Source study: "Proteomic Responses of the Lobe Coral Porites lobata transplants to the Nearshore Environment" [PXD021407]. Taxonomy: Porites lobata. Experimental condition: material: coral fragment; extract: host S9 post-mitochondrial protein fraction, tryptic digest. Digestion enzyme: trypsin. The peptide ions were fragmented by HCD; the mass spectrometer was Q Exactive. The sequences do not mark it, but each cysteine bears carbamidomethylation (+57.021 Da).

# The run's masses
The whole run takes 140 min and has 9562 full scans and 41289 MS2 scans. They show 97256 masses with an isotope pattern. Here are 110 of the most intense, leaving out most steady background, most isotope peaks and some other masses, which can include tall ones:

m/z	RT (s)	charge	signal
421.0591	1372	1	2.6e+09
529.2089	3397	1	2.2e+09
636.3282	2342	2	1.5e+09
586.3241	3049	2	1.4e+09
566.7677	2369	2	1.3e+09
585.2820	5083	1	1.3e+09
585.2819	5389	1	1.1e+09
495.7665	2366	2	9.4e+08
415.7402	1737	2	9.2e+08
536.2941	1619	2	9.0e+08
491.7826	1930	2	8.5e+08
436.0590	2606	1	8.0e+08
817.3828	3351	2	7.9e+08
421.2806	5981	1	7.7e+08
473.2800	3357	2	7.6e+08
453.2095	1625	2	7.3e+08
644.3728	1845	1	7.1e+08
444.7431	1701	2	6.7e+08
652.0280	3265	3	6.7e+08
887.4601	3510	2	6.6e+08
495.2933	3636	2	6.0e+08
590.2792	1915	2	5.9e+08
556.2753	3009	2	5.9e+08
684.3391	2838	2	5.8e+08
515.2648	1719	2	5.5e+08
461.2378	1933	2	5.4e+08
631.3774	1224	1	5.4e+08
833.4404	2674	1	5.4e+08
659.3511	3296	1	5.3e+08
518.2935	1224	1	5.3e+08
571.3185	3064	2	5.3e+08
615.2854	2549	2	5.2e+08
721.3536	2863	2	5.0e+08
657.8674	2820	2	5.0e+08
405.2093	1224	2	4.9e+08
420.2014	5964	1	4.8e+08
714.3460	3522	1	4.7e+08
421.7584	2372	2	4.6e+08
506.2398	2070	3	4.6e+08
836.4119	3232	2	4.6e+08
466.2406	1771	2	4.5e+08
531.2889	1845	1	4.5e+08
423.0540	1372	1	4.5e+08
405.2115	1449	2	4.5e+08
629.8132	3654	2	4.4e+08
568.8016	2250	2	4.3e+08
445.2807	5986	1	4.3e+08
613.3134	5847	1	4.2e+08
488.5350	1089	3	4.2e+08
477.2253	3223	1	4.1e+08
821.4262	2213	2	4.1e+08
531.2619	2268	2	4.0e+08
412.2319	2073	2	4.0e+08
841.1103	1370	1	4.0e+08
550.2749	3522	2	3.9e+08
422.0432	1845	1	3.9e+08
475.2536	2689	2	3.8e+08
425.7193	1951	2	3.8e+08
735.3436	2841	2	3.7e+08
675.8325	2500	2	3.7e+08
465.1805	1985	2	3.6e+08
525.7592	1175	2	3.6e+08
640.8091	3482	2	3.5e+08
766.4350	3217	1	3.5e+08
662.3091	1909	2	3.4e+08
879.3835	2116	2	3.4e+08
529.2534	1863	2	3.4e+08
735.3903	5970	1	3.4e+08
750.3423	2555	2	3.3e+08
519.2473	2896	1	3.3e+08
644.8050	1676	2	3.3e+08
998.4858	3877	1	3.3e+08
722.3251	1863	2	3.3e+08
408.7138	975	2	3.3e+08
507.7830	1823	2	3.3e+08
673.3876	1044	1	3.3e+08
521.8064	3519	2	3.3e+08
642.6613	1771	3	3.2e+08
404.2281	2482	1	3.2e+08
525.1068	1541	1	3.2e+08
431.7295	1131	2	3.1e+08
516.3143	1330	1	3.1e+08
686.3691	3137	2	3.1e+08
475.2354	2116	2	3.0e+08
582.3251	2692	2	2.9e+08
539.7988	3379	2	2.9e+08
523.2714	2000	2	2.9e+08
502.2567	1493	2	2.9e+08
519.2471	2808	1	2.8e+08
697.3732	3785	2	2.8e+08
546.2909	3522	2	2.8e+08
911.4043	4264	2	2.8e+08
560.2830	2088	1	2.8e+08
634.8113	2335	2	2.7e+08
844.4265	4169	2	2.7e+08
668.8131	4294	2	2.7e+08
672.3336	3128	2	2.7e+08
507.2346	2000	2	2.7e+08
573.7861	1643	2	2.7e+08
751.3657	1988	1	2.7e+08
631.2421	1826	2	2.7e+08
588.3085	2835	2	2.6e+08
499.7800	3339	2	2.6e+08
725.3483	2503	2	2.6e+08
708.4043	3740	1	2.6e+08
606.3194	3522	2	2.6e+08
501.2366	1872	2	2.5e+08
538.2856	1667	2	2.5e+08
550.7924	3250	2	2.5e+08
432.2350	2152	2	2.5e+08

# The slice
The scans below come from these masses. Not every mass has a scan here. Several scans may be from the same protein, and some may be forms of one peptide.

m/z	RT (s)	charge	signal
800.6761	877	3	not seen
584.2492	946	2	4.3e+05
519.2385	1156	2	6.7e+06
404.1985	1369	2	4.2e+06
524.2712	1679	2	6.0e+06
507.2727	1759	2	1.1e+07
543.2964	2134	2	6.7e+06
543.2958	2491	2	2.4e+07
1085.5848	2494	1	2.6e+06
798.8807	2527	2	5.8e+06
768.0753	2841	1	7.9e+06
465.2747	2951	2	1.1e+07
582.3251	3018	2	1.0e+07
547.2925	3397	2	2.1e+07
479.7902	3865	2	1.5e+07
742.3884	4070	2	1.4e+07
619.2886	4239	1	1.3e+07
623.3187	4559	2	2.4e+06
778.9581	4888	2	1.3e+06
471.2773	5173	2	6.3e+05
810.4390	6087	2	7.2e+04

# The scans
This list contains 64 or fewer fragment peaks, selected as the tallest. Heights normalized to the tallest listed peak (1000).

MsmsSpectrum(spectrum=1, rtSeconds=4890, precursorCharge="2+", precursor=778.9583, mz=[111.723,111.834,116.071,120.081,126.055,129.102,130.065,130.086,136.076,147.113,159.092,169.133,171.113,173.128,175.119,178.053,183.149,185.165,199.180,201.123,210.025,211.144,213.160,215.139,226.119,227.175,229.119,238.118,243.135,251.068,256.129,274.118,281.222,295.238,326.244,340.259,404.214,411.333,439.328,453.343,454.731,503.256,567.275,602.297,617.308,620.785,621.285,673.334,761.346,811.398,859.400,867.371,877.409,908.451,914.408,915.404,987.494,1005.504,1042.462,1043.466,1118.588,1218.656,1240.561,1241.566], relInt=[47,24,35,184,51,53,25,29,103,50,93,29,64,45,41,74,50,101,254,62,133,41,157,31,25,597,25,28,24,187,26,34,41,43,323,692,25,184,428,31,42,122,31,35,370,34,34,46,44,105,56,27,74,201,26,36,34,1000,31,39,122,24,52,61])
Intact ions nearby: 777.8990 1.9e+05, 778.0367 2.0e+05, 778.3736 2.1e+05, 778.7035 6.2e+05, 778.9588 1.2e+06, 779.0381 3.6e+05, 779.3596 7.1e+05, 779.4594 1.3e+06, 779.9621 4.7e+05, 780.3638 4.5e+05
Potential peptides:
- IILVIPPPFYAGEK [0.99]
Protein: Chitinase domain-containing protein 1 (PLOB_00045005, A0ABN8PQ91)
Annotation: 120.081 [F immonium] | 129.102 [y1-18] | 130.086 [y1-17] | 136.076 [Y immonium] | 147.113 [y1] | 183.149 [internal-IP-28] | 185.165 [internal-LV-28] | 199.180 [a2] | 211.144 [internal-IP] | 213.160 [internal-LV] | 227.175 [b2] | 326.244 [internal-ILV] | 340.259 [b3] | 404.214 [y4] | 411.333 [a4] | 439.328 [b4] | 454.731 [y8^2] | 503.256 [y9^2] | 567.275 [y5] | 602.297 [internal-PPPFY] | 673.334 [internal-PPPFYA] | 811.398 [y7] | 908.451 [y8] | 987.494 [y9-18] | 1005.504 [y9] | 1118.588 [y10]
Likely co-fragmented peptide: LAM[+15.9949]QEFMLLPTGASSFSEAMR [z=3] - 175.119 [y1] | 867.371 [b7] | 914.408 [y8] | 1042.462 [y10] | 1240.561 [y12]

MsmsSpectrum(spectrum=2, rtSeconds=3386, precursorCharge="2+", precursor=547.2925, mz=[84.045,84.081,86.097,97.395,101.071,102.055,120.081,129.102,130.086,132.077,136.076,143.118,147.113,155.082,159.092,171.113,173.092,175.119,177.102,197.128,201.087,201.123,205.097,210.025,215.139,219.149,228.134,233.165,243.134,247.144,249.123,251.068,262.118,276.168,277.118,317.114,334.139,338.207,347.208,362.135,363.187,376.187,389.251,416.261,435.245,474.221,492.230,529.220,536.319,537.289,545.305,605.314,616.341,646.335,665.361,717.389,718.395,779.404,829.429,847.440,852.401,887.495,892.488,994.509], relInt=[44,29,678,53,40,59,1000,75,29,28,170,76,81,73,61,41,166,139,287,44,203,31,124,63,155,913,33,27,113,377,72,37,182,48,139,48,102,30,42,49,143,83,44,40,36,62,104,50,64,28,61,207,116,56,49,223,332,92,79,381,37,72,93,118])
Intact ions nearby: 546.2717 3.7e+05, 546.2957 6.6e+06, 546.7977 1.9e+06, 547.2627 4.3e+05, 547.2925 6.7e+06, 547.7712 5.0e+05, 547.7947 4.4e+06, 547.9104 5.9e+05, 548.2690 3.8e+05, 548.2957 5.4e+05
Potential peptides:
- VFEILESEK [0.99]
Protein: TLDc domain-containing protein (PLOB_00038710, A0ABN8PBL4)
Annotation: 84.045 [E-18 immonium] | 84.081 [K-17 immonium] | 86.097 [L/I immonium] | 102.055 [E immonium] | 120.081 [F immonium] | 129.102 [y1-18] | 130.086 [y1-17] | 147.113 [y1] | 215.139 [internal-EI-28] | 219.149 [a2] | 243.134 [internal-EI] | 247.144 [b2] | 249.123 [internal-FE-28] | 277.118 [internal-FE] | 363.187 [y3] | 376.187 [b3] | 474.221 [y4-18] | 492.230 [y4] | 605.314 [y5] | 718.395 [y6] | 829.429 [y7-18] | 847.440 [y7] | 994.509 [y8]

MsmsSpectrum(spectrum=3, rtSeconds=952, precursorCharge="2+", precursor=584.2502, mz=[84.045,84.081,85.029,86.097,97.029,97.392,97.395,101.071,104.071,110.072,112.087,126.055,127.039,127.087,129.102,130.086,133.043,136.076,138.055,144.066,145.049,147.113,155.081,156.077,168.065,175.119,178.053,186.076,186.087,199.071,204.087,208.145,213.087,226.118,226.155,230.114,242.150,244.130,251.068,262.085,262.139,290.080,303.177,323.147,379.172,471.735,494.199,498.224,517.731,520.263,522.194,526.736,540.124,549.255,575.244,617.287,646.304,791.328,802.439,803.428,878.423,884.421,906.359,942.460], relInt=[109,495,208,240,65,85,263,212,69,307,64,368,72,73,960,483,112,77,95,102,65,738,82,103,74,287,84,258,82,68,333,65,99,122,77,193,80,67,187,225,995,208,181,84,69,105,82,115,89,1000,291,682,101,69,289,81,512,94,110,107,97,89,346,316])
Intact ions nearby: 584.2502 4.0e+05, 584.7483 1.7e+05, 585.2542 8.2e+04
Potential peptides:
- DGPDHPTADDK [0.95]
Protein: Protein kinase domain-containing protein (PLOB_00039173, A0ABN8SEM5)
Annotation: 84.081 [K-17 immonium] | 110.072 [H immonium] | 129.102 [y1-18] | 130.086 [y1-17] | 147.113 [y1] | 244.130 [y2-18] | 262.139 [y2] | 494.199 [a5] | 498.224 [y9^2] | 517.731 [y10-18^2] | 522.194 [b5] | 526.736 [y10^2] | 549.255 [y5] | 575.244 [precursor-18^2] | 646.304 [y6] | 791.328 [b8] | 906.359 [b9]

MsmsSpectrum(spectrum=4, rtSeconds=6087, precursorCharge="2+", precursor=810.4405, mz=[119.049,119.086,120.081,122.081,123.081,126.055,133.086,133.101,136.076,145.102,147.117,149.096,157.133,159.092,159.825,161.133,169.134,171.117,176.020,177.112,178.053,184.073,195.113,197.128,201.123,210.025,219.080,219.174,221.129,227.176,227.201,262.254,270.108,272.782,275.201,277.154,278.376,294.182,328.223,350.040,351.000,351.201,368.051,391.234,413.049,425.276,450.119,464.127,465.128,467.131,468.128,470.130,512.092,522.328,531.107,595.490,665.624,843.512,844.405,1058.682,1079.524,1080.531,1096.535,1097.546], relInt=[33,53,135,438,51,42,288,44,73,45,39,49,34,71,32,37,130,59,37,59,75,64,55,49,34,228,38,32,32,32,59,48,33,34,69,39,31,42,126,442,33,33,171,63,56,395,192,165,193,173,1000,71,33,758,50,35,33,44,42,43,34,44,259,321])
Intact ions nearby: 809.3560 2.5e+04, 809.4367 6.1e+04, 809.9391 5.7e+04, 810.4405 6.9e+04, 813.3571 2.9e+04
Potential peptides: unidentified

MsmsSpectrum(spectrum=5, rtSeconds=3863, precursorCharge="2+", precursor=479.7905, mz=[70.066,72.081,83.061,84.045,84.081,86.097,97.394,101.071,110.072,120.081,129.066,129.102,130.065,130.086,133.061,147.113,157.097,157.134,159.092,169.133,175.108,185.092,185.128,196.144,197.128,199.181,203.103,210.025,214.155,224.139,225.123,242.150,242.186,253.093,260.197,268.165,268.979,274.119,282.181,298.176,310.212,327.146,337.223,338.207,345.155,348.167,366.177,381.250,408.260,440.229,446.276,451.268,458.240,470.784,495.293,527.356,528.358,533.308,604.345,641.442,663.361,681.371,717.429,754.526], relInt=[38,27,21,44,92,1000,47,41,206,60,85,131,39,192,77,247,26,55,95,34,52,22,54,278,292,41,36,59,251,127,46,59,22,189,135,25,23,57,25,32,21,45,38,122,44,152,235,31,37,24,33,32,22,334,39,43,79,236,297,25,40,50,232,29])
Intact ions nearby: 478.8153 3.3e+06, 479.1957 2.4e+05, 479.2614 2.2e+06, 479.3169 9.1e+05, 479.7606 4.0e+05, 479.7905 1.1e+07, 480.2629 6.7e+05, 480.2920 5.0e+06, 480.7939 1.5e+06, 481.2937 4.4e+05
Potential peptides:
- QILASWLK [0.99]
Protein: TLDc domain-containing protein (PLOB_00038710, A0ABN8PBL4)
Annotation: 84.045 [Q-17 immonium] | 84.081 [K-17 immonium] | 86.097 [L/I immonium] | 101.071 [a1] | 129.102 [y1-18] | 130.086 [y1-17] | 147.113 [y1] | 157.134 [internal-LA-28] | 159.092 [W immonium] | 185.128 [internal-LA] | 214.155 [a2] | 224.139 [b2-18] | 225.123 [b2-17] | 242.150 [b2] | 242.186 [y2-18] | 260.197 [y2] | 274.119 [internal-SW] | 327.146 [internal-ASW-18] | 337.223 [b3-18] | 338.207 [b3-17] | 345.155 [internal-ASW] | 408.260 [b4-18] | 446.276 [y3] | 458.240 [internal-LASW] | 470.784 [precursor-18^2] | 495.293 [b5-18] | 533.308 [y4] | 604.345 [y5] | 681.371 [b6-18] | 717.429 [y6]

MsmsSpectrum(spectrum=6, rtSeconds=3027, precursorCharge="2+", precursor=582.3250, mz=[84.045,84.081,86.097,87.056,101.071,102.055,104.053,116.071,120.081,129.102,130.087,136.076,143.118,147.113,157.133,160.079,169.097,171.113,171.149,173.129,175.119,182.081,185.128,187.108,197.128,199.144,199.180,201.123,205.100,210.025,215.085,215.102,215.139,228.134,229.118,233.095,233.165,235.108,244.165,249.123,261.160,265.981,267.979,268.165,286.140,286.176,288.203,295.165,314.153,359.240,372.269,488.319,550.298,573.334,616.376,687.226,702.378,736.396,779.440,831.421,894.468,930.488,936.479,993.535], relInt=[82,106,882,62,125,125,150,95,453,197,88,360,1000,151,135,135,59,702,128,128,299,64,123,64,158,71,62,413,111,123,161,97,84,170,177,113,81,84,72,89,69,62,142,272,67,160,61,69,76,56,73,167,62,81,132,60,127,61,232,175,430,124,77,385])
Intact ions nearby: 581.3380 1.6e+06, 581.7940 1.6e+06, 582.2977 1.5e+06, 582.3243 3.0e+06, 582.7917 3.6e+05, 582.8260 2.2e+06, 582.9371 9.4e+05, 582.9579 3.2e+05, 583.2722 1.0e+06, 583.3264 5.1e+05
Potential peptides:
- AVVDYQTVIR [0.99]
Protein: S-adenosylmethionine synthase (PLOB_00009151, A0ABN8QQM8)
Annotation: 84.045 [Q-17 immonium] | 86.097 [L/I immonium] | 101.071 [Q immonium] | 136.076 [Y immonium] | 143.118 [a2] | 171.113 [b2] | 171.149 [internal-VV-28] | 173.129 [internal-TV-28] | 175.119 [y1] | 187.108 [internal-VD-28] | 199.144 [internal-VV] | 201.123 [internal-TV] | 215.102 [internal-VD] | 288.203 [y2] | 488.319 [y4] | 616.376 [y5] | 779.440 [y6] | 894.468 [y7] | 993.535 [y8]

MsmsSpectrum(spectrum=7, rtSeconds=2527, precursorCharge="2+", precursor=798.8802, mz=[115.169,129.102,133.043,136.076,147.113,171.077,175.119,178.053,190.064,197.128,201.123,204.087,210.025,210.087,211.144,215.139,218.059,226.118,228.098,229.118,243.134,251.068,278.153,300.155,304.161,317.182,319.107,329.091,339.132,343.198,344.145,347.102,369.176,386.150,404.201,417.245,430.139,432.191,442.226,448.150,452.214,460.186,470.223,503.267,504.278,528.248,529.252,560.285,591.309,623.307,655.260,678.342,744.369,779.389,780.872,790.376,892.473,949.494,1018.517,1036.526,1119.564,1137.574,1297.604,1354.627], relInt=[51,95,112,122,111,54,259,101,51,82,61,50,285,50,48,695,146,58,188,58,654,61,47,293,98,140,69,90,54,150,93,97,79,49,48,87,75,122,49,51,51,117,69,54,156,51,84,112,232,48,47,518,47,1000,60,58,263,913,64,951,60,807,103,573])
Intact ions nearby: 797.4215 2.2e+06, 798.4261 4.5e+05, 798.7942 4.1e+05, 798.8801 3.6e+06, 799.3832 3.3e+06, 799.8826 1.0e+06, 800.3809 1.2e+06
Potential peptides:
- LEGCTSGLTSSSLER [0.99]
Protein: Uncharacterized protein (PLOB_00001175, A0ABN8Q206)
Annotation: 133.043 [C(cam) immonium] | 175.119 [y1] | 190.064 [internal-GC-28] | 201.123 [internal-SL] | 215.139 [a2] | 218.059 [internal-GC] | 243.134 [b2] | 300.155 [b3] | 304.161 [y2] | 319.107 [internal-GCT] | 329.091 [internal-EGC-18] | 347.102 [internal-EGC] | 417.245 [y3] | 432.191 [a4] | 448.150 [internal-EGCT] | 460.186 [b4] | 504.278 [y4] | 560.285 [y11-18^2] | 591.309 [y5] | 678.342 [y6] | 779.389 [y7] | 892.473 [y8] | 949.494 [y9] | 1018.517 [y10-18] | 1036.526 [y10] | 1119.564 [y11-18] | 1137.574 [y11] | 1297.604 [y12] | 1354.627 [y13]

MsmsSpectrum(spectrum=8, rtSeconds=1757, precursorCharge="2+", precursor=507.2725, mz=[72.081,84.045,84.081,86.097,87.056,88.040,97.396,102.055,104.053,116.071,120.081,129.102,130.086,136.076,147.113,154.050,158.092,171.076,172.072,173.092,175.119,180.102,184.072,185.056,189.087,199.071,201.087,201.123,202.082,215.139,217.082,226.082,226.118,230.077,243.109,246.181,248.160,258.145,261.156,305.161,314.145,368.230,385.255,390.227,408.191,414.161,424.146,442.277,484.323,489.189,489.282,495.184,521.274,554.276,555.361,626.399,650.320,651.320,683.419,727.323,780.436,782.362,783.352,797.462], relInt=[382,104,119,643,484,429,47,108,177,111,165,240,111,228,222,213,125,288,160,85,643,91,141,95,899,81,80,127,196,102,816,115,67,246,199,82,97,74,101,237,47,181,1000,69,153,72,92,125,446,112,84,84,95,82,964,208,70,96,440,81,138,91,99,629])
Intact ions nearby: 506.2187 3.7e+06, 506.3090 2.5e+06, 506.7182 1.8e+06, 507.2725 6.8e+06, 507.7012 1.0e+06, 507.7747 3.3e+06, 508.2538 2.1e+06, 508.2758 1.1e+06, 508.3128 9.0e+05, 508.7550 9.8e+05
Potential peptides:
- SENGAAVPIR [0.99]
Protein: S-adenosylmethionine synthase (PLOB_00009151, A0ABN8QQM8)
Annotation: 72.081 [V immonium] | 84.045 [E-18 immonium] | 86.097 [L/I immonium] | 87.056 [N immonium] | 102.055 [E immonium] | 158.092 [y1-17] | 172.072 [internal-NG] | 175.119 [y1] | 189.087 [a2] | 199.071 [b2-18] | 217.082 [b2] | 243.109 [internal-NGA] | 314.145 [internal-NGAA] | 368.230 [y3-17] | 385.255 [y3] | 484.323 [y4] | 555.361 [y5] | 626.399 [y6] | 683.419 [y7] | 780.436 [y8-17] | 797.462 [y8]

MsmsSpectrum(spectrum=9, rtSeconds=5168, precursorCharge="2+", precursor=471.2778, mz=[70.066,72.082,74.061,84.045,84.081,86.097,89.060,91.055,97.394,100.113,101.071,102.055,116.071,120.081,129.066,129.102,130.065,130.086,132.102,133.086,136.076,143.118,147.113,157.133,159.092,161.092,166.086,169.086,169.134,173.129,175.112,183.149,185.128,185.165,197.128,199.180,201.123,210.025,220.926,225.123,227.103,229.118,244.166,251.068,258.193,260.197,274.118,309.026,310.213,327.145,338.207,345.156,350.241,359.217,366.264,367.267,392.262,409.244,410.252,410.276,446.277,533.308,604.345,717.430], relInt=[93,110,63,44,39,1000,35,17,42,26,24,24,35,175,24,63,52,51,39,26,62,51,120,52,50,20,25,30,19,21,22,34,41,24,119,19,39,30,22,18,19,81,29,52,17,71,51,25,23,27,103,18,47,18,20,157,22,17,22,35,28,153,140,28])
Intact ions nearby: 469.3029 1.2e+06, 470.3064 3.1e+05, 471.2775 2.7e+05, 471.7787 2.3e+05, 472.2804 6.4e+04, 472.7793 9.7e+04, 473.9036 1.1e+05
Relative to scan 5, this peptide measures about 17.03 Da lighter. The peaks in common include scan 5's y1, y2, y3, y4, y5 and y6. Moved by the same mass: that scan's b2 to 225.123.
Potential peptides:
- [-17.0265]-QILASWLK [0.99]
Protein: TLDc domain-containing protein (PLOB_00038710, A0ABN8PBL4)
Annotation: 84.045 [a1] | 84.081 [K-17 immonium] | 86.097 [L/I immonium] | 101.071 [Q immonium] | 129.102 [y1-18] | 130.086 [y1-17] | 147.113 [y1] | 157.133 [internal-LA-28] | 159.092 [W immonium] | 185.128 [internal-LA] | 197.128 [a2] | 225.123 [b2] | 260.197 [y2] | 274.118 [internal-SW] | 310.213 [a3] | 327.145 [internal-ASW-18] | 338.207 [b3] | 345.156 [internal-ASW] | 359.217 [y6^2] | 409.244 [b4] | 446.277 [y3] | 533.308 [y4] | 604.345 [y5] | 717.430 [y6]

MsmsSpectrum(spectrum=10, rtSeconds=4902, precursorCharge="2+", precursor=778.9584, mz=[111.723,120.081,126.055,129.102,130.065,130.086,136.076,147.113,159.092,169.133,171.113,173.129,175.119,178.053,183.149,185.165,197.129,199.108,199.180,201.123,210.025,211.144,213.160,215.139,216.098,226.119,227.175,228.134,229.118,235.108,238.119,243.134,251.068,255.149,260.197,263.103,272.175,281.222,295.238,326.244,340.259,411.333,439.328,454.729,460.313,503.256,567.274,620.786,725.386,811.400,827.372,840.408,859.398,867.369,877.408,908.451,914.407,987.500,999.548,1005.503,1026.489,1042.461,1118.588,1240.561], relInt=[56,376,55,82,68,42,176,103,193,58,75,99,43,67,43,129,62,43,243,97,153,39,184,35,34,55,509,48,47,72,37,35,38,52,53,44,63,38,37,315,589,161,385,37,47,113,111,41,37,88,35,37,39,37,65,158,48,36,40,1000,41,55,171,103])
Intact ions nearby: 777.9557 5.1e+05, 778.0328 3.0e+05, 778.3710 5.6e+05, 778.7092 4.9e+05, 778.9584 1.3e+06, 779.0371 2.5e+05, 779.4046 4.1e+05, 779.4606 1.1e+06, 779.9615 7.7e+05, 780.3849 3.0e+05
The same precursor as scan 1 and at about the same time. Recurring here: scan 1's y1, y5, y7, y8, y8^2, y9, y9^2 and y10.
Potential peptides:
- IILVIPPPFYAGEK [0.99]
Protein: Chitinase domain-containing protein 1 (PLOB_00045005, A0ABN8PQ91)
Annotation: 120.081 [F immonium] | 129.102 [y1-18] | 130.086 [y1-17] | 136.076 [Y immonium] | 147.113 [y1] | 183.149 [internal-IP-28] | 185.165 [internal-LV-28] | 199.180 [a2] | 211.144 [internal-IP] | 213.160 [internal-LV] | 227.175 [b2] | 235.108 [internal-YA] | 326.244 [internal-ILV] | 340.259 [b3] | 411.333 [a4] | 439.328 [b4] | 454.729 [y8^2] | 503.256 [y9^2] | 567.274 [y5] | 811.400 [y7] | 908.451 [y8] | 987.500 [y9-18] | 1005.503 [y9] | 1118.588 [y10]
Likely co-fragmented peptide: LAM[+15.9949]QEFMLLPTGASSFSEAMR [z=3] - 175.119 [y1] | 827.372 [y7] | 867.369 [b7] | 914.407 [y8] | 1042.461 [y10] | 1240.561 [y12]

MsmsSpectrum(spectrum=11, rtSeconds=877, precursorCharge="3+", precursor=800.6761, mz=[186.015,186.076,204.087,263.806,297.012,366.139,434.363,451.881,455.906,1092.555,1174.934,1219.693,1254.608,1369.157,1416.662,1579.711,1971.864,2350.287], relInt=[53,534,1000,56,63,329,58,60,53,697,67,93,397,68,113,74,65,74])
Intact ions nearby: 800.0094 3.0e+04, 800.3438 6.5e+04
Potential peptides: unidentified

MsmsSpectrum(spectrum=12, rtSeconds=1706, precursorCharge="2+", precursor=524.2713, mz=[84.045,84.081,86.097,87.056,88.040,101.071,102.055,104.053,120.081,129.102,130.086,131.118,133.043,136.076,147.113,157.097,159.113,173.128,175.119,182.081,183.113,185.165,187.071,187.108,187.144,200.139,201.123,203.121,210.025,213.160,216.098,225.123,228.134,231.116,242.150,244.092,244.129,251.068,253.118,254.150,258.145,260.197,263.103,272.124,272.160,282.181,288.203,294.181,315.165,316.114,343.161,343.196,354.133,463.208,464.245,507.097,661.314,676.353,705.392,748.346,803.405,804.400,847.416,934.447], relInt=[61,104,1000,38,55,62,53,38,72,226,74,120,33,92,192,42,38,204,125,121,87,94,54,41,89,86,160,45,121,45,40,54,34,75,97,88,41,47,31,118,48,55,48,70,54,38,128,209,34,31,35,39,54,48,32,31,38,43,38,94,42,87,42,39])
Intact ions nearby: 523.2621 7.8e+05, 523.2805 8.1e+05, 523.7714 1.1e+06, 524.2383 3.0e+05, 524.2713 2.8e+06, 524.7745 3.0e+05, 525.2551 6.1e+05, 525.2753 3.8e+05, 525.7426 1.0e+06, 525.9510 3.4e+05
Potential peptides:
- ISVSAAEDQK [0.99]
Protein: CD109 antigen (PLOB_00034478, A0ABN8P4Q8)
Annotation: 84.045 [E-18 immonium] | 84.081 [K-17 immonium] | 86.097 [L/I immonium] | 88.040 [D immonium] | 101.071 [Q immonium] | 102.055 [E immonium] | 129.102 [y1-18] | 130.086 [y1-17] | 147.113 [y1] | 173.128 [a2] | 183.113 [b2-18] | 201.123 [b2] | 258.145 [y2-17] | 272.124 [internal-AAE] | 282.181 [b3-18] | 316.114 [internal-AED] | 661.314 [y6] | 748.346 [y7] | 847.416 [y8] | 934.447 [y9]

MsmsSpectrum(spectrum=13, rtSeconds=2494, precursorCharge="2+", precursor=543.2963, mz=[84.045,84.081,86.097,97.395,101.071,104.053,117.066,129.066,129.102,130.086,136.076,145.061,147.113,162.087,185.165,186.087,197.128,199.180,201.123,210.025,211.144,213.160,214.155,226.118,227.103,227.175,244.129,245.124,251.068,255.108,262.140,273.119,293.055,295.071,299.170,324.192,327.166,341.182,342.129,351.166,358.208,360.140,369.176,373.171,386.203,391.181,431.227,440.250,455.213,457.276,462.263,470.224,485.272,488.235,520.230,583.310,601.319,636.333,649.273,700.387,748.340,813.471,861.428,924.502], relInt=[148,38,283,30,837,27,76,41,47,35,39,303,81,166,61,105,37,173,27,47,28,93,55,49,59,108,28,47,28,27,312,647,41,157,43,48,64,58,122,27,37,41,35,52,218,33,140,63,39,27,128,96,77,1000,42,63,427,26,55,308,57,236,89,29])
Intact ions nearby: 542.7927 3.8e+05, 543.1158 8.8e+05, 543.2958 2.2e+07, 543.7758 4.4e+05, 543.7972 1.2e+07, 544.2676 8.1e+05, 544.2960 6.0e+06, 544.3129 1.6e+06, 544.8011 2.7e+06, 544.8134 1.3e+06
Potential peptides:
- SGQLVLPEDK [0.99]
Protein: TLDc domain-containing protein (PLOB_00038710, A0ABN8PBL4)
Annotation: 84.045 [E-18 immonium] | 84.081 [K-17 immonium] | 86.097 [L/I immonium] | 101.071 [Q immonium] | 117.066 [a2] | 129.102 [y1-18] | 130.086 [y1-17] | 145.061 [b2] | 147.113 [y1] | 185.165 [internal-LV-28] | 186.087 [internal-GQ] | 211.144 [internal-LP] | 213.160 [internal-LV] | 227.103 [internal-PE] | 244.129 [y2-18] | 245.124 [a3] | 255.108 [b3-18] | 262.140 [y2] | 273.119 [b3] | 299.170 [internal-GQL] | 342.129 [internal-PED] | 358.208 [a4] | 369.176 [b4-17] | 373.171 [y3-18] | 386.203 [b4] | 391.181 [y3] | 455.213 [internal-LPED] | 457.276 [a5] | 462.263 [y8-18^2] | 470.224 [y4-18] | 485.272 [b5] | 488.235 [y4] | 583.310 [y5-18] | 601.319 [y5] | 700.387 [y6] | 813.471 [y7] | 924.502 [y8-17]

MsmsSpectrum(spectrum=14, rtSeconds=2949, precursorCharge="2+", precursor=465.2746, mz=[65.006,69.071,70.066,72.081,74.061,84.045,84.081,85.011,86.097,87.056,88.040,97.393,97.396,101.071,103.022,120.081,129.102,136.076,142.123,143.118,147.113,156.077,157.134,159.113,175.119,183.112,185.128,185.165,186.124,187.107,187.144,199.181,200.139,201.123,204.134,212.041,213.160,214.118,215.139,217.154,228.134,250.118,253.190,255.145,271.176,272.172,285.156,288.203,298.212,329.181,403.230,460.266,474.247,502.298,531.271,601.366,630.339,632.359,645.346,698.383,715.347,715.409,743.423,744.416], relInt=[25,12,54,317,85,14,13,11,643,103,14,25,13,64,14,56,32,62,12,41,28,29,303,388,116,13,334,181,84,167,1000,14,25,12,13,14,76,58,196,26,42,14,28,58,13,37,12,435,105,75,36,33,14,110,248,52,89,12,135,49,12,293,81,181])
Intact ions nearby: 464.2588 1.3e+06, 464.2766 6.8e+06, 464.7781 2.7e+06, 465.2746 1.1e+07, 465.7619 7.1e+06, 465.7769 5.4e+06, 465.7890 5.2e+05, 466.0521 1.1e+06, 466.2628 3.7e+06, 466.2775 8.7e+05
Potential peptides:
- TLNVVDIR [0.99]
Protein: Fe2OG dioxygenase domain-containing protein (PLOB_00003844, A0ABN8QAB3)
Annotation: 72.081 [V immonium] | 74.061 [a1] | 86.097 [L/I immonium] | 87.056 [N immonium] | 88.040 [D immonium] | 175.119 [y1] | 186.124 [internal-NV-28] | 187.144 [a2] | 200.139 [internal-LN-28] | 214.118 [internal-NV] | 215.139 [b2] | 228.134 [internal-LN] | 271.176 [y2-17] | 288.203 [y2] | 329.181 [b3] | 403.230 [y3] | 502.298 [y4] | 601.366 [y5] | 698.383 [y6-17] | 715.409 [y6]

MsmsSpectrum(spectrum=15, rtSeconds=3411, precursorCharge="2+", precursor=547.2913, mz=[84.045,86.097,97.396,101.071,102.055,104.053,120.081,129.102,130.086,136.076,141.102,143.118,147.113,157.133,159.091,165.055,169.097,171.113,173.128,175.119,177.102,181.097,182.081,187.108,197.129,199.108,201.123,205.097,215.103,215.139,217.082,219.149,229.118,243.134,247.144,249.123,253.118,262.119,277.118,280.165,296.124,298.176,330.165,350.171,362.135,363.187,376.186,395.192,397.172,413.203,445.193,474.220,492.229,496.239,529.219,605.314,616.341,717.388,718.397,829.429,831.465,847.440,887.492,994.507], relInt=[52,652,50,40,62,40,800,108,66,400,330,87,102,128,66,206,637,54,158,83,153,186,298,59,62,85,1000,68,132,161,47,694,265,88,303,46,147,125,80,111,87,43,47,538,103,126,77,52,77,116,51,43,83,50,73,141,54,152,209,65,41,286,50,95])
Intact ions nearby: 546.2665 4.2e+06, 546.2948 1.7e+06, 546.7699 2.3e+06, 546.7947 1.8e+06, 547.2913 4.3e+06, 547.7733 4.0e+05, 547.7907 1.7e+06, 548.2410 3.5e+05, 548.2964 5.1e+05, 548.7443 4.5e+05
Same precursor as scan 2 and at about the same time. Shared peaks include that scan's b3, y1, y3, y4, y5, y6, y7 and y8.
Potential peptides:
- VFEILESEK [0.99]
Protein: TLDc domain-containing protein (PLOB_00038710, A0ABN8PBL4)
Annotation: 84.045 [E-18 immonium] | 86.097 [L/I immonium] | 102.055 [E immonium] | 120.081 [F immonium] | 129.102 [y1-18] | 130.086 [y1-17] | 147.113 [y1] | 219.149 [a2] | 247.144 [b2] | 330.165 [internal-LES] | 363.187 [y3] | 376.186 [b3] | 474.220 [y4-18] | 492.229 [y4] | 605.314 [y5] | 718.397 [y6] | 829.429 [y7-18] | 847.440 [y7] | 994.507 [y8]

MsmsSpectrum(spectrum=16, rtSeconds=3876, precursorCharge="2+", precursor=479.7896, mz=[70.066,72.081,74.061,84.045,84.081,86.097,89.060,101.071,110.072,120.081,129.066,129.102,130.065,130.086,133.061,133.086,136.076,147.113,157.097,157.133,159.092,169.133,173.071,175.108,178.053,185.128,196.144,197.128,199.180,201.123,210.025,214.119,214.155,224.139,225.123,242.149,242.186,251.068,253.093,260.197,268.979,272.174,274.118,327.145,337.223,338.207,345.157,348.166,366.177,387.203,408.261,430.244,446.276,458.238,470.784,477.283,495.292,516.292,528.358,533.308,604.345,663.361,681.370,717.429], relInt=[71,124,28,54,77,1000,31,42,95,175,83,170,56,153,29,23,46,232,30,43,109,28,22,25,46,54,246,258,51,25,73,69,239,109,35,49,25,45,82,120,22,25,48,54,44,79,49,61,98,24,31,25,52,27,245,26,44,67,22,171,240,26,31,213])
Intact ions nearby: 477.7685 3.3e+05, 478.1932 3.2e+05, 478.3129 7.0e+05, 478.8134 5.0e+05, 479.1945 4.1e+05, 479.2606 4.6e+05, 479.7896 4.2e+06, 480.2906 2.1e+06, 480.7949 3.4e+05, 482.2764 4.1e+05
Same precursor as scan 5 and at about the same time. Shared peaks include that scan's b2, y1, y2, y3, y4, y5 and y6.
Potential peptides:
- QILASWLK [0.99]
Protein: TLDc domain-containing protein (PLOB_00038710, A0ABN8PBL4)
Annotation: 84.045 [Q-17 immonium] | 84.081 [K-17 immonium] | 86.097 [L/I immonium] | 101.071 [a1] | 129.102 [y1-18] | 130.086 [y1-17] | 147.113 [y1] | 157.133 [internal-LA-28] | 159.092 [W immonium] | 185.128 [internal-LA] | 214.155 [a2] | 224.139 [b2-18] | 225.123 [b2-17] | 242.149 [b2] | 242.186 [y2-18] | 260.197 [y2] | 274.118 [internal-SW] | 327.145 [internal-ASW-18] | 337.223 [b3-18] | 338.207 [b3-17] | 345.157 [internal-ASW] | 387.203 [internal-SWL] | 408.261 [b4-18] | 446.276 [y3] | 458.238 [internal-LASW] | 470.784 [precursor-18^2] | 495.292 [b5-18] | 533.308 [y4] | 604.345 [y5] | 681.370 [b6-18] | 717.429 [y6]

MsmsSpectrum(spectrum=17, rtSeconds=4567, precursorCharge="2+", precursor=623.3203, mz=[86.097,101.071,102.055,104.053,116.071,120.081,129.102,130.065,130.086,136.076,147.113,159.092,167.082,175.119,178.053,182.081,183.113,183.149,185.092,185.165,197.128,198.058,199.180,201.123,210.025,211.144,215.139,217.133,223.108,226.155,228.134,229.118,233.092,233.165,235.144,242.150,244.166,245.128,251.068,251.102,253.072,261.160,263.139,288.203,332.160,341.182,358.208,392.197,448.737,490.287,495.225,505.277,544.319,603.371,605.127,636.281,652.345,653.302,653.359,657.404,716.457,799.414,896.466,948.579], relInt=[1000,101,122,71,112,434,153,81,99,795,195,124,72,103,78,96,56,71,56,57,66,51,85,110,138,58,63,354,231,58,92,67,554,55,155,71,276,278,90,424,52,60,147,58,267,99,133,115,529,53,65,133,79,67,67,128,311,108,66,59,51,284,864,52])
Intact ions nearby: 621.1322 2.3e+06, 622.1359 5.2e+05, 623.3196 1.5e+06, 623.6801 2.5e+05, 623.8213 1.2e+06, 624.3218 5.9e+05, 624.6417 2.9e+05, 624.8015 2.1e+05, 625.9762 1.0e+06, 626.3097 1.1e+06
Potential peptides:
- YSVPFFFNPK [0.99]
Protein: Fe2OG dioxygenase domain-containing protein (PLOB_00003844, A0ABN8QAB3)
Annotation: 120.081 [F immonium] | 129.102 [y1-18] | 130.086 [y1-17] | 136.076 [Y immonium] | 147.113 [y1] | 197.128 [internal-VP] | 217.133 [internal-PF-28] | 223.108 [a2] | 226.155 [y2-18] | 233.092 [b2-18] | 244.166 [y2] | 245.128 [internal-PF] | 251.102 [b2] | 332.160 [b3-18] | 341.182 [y3-17] | 358.208 [y3] | 392.197 [internal-PFF] | 448.737 [y7^2] | 505.277 [y4] | 652.345 [y5] | 799.414 [y6] | 896.466 [y7]

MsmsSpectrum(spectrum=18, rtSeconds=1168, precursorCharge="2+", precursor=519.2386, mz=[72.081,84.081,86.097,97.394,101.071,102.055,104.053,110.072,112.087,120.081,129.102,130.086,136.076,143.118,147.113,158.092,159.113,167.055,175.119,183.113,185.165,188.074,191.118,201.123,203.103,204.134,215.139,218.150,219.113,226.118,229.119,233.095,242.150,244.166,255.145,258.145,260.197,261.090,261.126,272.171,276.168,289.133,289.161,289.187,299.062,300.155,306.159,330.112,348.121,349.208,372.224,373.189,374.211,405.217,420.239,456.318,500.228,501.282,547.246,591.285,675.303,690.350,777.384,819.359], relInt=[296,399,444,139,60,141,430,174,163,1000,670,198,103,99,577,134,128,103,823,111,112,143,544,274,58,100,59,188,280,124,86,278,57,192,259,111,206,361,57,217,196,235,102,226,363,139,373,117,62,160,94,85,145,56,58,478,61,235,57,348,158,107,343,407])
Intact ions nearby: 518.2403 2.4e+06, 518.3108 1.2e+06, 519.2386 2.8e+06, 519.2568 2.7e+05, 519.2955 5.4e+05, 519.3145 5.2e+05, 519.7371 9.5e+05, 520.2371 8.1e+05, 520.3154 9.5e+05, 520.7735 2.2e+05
Potential peptides:
- FAGSGAEENR [0.60]
Protein: Thioredoxin domain-containing protein (PLOB_00014240, A0ABN8R457), if the peptide is right
Annotation: 102.055 [E immonium] | 112.087 [R-17 immonium] | 120.081 [F immonium] | 158.092 [y1-17] | 175.119 [y1] | 191.118 [a2] | 219.113 [b2] | 289.161 [y2] | 547.246 [y4] | 675.303 [y6] | 819.359 [y8]

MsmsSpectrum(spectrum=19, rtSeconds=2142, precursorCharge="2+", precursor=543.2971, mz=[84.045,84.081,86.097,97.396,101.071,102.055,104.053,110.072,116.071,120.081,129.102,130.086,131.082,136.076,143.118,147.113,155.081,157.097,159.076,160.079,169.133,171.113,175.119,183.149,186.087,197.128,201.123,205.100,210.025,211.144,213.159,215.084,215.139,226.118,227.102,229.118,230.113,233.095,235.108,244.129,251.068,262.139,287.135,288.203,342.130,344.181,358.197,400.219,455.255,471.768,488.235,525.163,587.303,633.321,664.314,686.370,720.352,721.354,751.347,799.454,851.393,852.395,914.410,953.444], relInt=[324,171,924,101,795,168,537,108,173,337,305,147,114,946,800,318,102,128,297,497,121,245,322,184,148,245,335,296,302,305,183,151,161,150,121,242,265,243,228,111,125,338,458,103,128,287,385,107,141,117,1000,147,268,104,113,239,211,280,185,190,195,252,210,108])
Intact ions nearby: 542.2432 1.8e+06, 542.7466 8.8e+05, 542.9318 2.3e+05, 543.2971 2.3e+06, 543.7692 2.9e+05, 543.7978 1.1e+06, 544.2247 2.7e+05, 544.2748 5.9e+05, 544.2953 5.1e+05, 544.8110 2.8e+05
Potential peptides:
- TGQLVVPEDK [0.99]
Protein: TLDc domain-containing protein (PLOB_00038710, A0ABN8PBL4)
Annotation: 84.045 [E-18 immonium] | 84.081 [K-17 immonium] | 86.097 [L/I immonium] | 101.071 [Q immonium] | 102.055 [E immonium] | 129.102 [y1-18] | 130.086 [y1-17] | 131.082 [a2] | 147.113 [y1] | 159.076 [b2] | 244.129 [y2-18] | 262.139 [y2] | 287.135 [b3] | 342.130 [internal-PED] | 400.219 [b4] | 455.255 [y8-18^2] | 488.235 [y4] | 587.303 [y5] | 686.370 [y6] | 799.454 [y7]

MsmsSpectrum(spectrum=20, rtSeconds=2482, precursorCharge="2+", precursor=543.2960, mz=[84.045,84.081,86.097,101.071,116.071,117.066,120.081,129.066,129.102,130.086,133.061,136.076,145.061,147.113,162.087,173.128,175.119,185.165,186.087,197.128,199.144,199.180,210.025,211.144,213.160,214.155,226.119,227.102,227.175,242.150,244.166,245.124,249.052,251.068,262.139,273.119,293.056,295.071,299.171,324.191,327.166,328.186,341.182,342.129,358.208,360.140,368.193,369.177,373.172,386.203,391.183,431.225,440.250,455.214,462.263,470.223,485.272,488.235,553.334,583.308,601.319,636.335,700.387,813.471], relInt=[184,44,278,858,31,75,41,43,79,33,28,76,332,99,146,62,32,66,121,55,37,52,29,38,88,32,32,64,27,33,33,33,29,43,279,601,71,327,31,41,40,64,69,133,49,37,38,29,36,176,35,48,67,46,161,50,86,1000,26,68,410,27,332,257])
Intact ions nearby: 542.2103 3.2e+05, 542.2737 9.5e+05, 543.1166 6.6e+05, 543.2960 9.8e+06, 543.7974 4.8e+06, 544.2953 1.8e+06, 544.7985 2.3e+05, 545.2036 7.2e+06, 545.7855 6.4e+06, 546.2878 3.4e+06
The same precursor as scan 13 and at about the same time. The peaks in common include scan 13's b5, y1, y2, y3, y4, y5, y6 and y7.
Potential peptides:
- SGQLVLPEDK [0.99]
Protein: TLDc domain-containing protein (PLOB_00038710, A0ABN8PBL4)
Annotation: 84.045 [E-18 immonium] | 84.081 [K-17 immonium] | 86.097 [L/I immonium] | 101.071 [Q immonium] | 117.066 [a2] | 129.102 [y1-18] | 130.086 [y1-17] | 145.061 [b2] | 147.113 [y1] | 185.165 [internal-LV-28] | 186.087 [internal-GQ] | 211.144 [internal-LP] | 213.160 [internal-LV] | 214.155 [internal-QL-28] | 227.102 [internal-PE] | 242.150 [internal-QL] | 245.124 [a3] | 262.139 [y2] | 273.119 [b3] | 299.171 [internal-GQL] | 342.129 [internal-PED] | 358.208 [a4] | 368.193 [b4-18] | 369.177 [b4-17] | 373.172 [y3-18] | 386.203 [b4] | 391.183 [y3] | 455.214 [internal-LPED] | 462.263 [y8-18^2] | 470.223 [y4-18] | 485.272 [b5] | 488.235 [y4] | 583.308 [y5-18] | 601.319 [y5] | 700.387 [y6] | 813.471 [y7]

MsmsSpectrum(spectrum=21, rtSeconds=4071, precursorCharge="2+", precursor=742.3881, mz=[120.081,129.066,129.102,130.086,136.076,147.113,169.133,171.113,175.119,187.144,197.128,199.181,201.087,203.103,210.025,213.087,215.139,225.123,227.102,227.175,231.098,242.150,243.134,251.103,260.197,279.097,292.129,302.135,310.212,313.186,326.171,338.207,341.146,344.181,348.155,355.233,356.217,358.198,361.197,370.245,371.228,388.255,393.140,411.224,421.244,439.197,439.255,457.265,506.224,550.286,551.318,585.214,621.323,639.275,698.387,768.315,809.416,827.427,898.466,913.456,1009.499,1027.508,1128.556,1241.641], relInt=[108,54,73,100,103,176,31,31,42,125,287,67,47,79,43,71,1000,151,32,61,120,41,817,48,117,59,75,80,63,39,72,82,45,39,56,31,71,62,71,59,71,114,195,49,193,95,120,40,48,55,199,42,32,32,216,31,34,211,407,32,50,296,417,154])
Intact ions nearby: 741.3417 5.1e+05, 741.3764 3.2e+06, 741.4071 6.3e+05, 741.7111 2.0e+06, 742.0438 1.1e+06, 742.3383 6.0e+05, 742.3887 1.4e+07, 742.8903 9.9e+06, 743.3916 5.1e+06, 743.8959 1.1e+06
Potential peptides:
- ELLTEAEFYQIK [0.99]
Protein: TLDc domain-containing protein (PLOB_00038710, A0ABN8PBL4)
Annotation: 120.081 [F immonium] | 129.102 [y1-18] | 130.086 [y1-17] | 136.076 [Y immonium] | 147.113 [y1] | 199.181 [internal-LL-28] | 201.087 [internal-EA] | 203.103 [internal-TE-28] | 213.087 [internal-TE-18] | 215.139 [a2] | 225.123 [b2-18] | 227.175 [internal-LL] | 231.098 [internal-TE] | 242.150 [internal-QI] | 243.134 [b2] | 260.197 [y2] | 292.129 [internal-YQ] | 302.135 [internal-TEA] | 326.171 [internal-LTE-18] | 338.207 [b3-18] | 344.181 [internal-LTE] | 348.155 [internal-AEF] | 356.217 [b3] | 370.245 [y3-18] | 371.228 [y3-17] | 388.255 [y3] | 439.197 [internal-FYQ] | 439.255 [b4-18] | 457.265 [b4] | 551.318 [y4] | 621.323 [y10^2] | 698.387 [y5] | 809.416 [y6-18] | 827.427 [y6] | 898.466 [y7] | 1009.499 [y8-18] | 1027.508 [y8] | 1128.556 [y9] | 1241.641 [y10]

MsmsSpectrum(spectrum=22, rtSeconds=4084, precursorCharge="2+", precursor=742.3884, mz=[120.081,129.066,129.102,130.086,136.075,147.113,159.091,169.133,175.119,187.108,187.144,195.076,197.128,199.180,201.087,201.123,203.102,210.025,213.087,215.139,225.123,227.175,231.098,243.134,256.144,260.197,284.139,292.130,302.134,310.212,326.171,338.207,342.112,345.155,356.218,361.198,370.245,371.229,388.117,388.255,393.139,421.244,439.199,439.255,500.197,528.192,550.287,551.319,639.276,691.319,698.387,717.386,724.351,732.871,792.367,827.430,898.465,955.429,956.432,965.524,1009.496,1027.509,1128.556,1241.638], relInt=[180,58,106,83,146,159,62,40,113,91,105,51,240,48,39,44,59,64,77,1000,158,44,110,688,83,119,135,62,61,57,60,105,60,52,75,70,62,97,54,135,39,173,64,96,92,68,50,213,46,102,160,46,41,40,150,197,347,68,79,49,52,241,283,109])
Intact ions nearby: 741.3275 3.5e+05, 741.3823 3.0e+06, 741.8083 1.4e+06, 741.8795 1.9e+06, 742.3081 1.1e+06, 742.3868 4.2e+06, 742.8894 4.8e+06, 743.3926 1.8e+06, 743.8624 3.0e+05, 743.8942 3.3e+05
Same precursor as scan 21 and at about the same time. The peaks in common include scan 21's y3, y4, y5, y6, y7, y8, y9 and y10.
Potential peptides:
- ELLTEAEFYQIK [0.99]
Protein: TLDc domain-containing protein (PLOB_00038710, A0ABN8PBL4)
Annotation: 120.081 [F immonium] | 129.102 [y1-18] | 130.086 [y1-17] | 136.075 [Y immonium] | 147.113 [y1] | 199.180 [internal-LL-28] | 201.087 [internal-EA] | 203.102 [internal-TE-28] | 213.087 [internal-TE-18] | 215.139 [a2] | 225.123 [b2-18] | 227.175 [internal-LL] | 231.098 [internal-TE] | 243.134 [b2] | 260.197 [y2] | 292.130 [internal-YQ] | 302.134 [internal-TEA] | 338.207 [b3-18] | 356.218 [b3] | 370.245 [y3-18] | 371.229 [y3-17] | 388.255 [y3] | 439.199 [internal-FYQ] | 439.255 [b4-18] | 551.319 [y4] | 698.387 [y5] | 827.430 [y6] | 898.465 [y7] | 1009.496 [y8-18] | 1027.509 [y8] | 1128.556 [y9] | 1241.638 [y10]

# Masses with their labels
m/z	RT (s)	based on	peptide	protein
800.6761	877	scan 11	no label	-
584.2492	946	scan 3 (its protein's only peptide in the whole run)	DGPDHPTADDK	Protein kinase domain-containing protein (A0ABN8SEM5) (rests on one peptide)
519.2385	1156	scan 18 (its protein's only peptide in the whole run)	FAGSGAEENR (uncertain)	Thioredoxin domain-containing protein (A0ABN8R457), if the peptide is right (rests on one peptide)
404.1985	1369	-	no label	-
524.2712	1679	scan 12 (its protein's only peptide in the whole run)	ISVSAAEDQK	CD109 antigen (A0ABN8P4Q8) (rests on one peptide)
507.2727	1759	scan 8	SENGAAVPIR	S-adenosylmethionine synthase (A0ABN8QQM8)
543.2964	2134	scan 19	TGQLVVPEDK	TLDc domain-containing protein (A0ABN8PBL4)
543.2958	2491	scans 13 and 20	SGQLVLPEDK	TLDc domain-containing protein (A0ABN8PBL4)
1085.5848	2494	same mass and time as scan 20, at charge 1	SGQLVLPEDK	TLDc domain-containing protein (A0ABN8PBL4)
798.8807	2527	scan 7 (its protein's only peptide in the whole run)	LEGCTSGLTSSSLER	Uncharacterized protein (A0ABN8Q206) (rests on one peptide)
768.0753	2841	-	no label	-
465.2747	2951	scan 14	TLNVVDIR	Fe2OG dioxygenase domain-containing protein (A0ABN8QAB3)
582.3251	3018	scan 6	AVVDYQTVIR	S-adenosylmethionine synthase (A0ABN8QQM8)
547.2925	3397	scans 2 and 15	VFEILESEK	TLDc domain-containing protein (A0ABN8PBL4)
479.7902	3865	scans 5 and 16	QILASWLK	TLDc domain-containing protein (A0ABN8PBL4)
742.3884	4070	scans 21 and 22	ELLTEAEFYQIK	TLDc domain-containing protein (A0ABN8PBL4)
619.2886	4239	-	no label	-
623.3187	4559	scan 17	YSVPFFFNPK	Fe2OG dioxygenase domain-containing protein (A0ABN8QAB3)
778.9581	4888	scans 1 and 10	IILVIPPPFYAGEK	Chitinase domain-containing protein 1 (A0ABN8PQ91)
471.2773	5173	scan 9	[-17.0265]-QILASWLK	TLDc domain-containing protein (A0ABN8PBL4)
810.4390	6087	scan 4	no label	-

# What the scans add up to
- Scans 2, 5, 9, 13, 15, 16, 19, 20, 21 and 22: 5 peptides of TLDc domain-containing protein (PLOB_00038710, A0ABN8PBL4). These scans cover residues 127-136, 402-410, 496-505, 510-521 and 544-551 of its 1074 residues.
- Scans 6 and 8: 2 peptides of S-adenosylmethionine synthase (PLOB_00009151, A0ABN8QQM8). These scans cover residues 91-100 and 206-215 of its 410 residues.
- Scans 14 and 17: 2 peptides of Fe2OG dioxygenase domain-containing protein (PLOB_00003844, A0ABN8QAB3). These scans cover residues 102-109 and 265-274 of its 329 residues.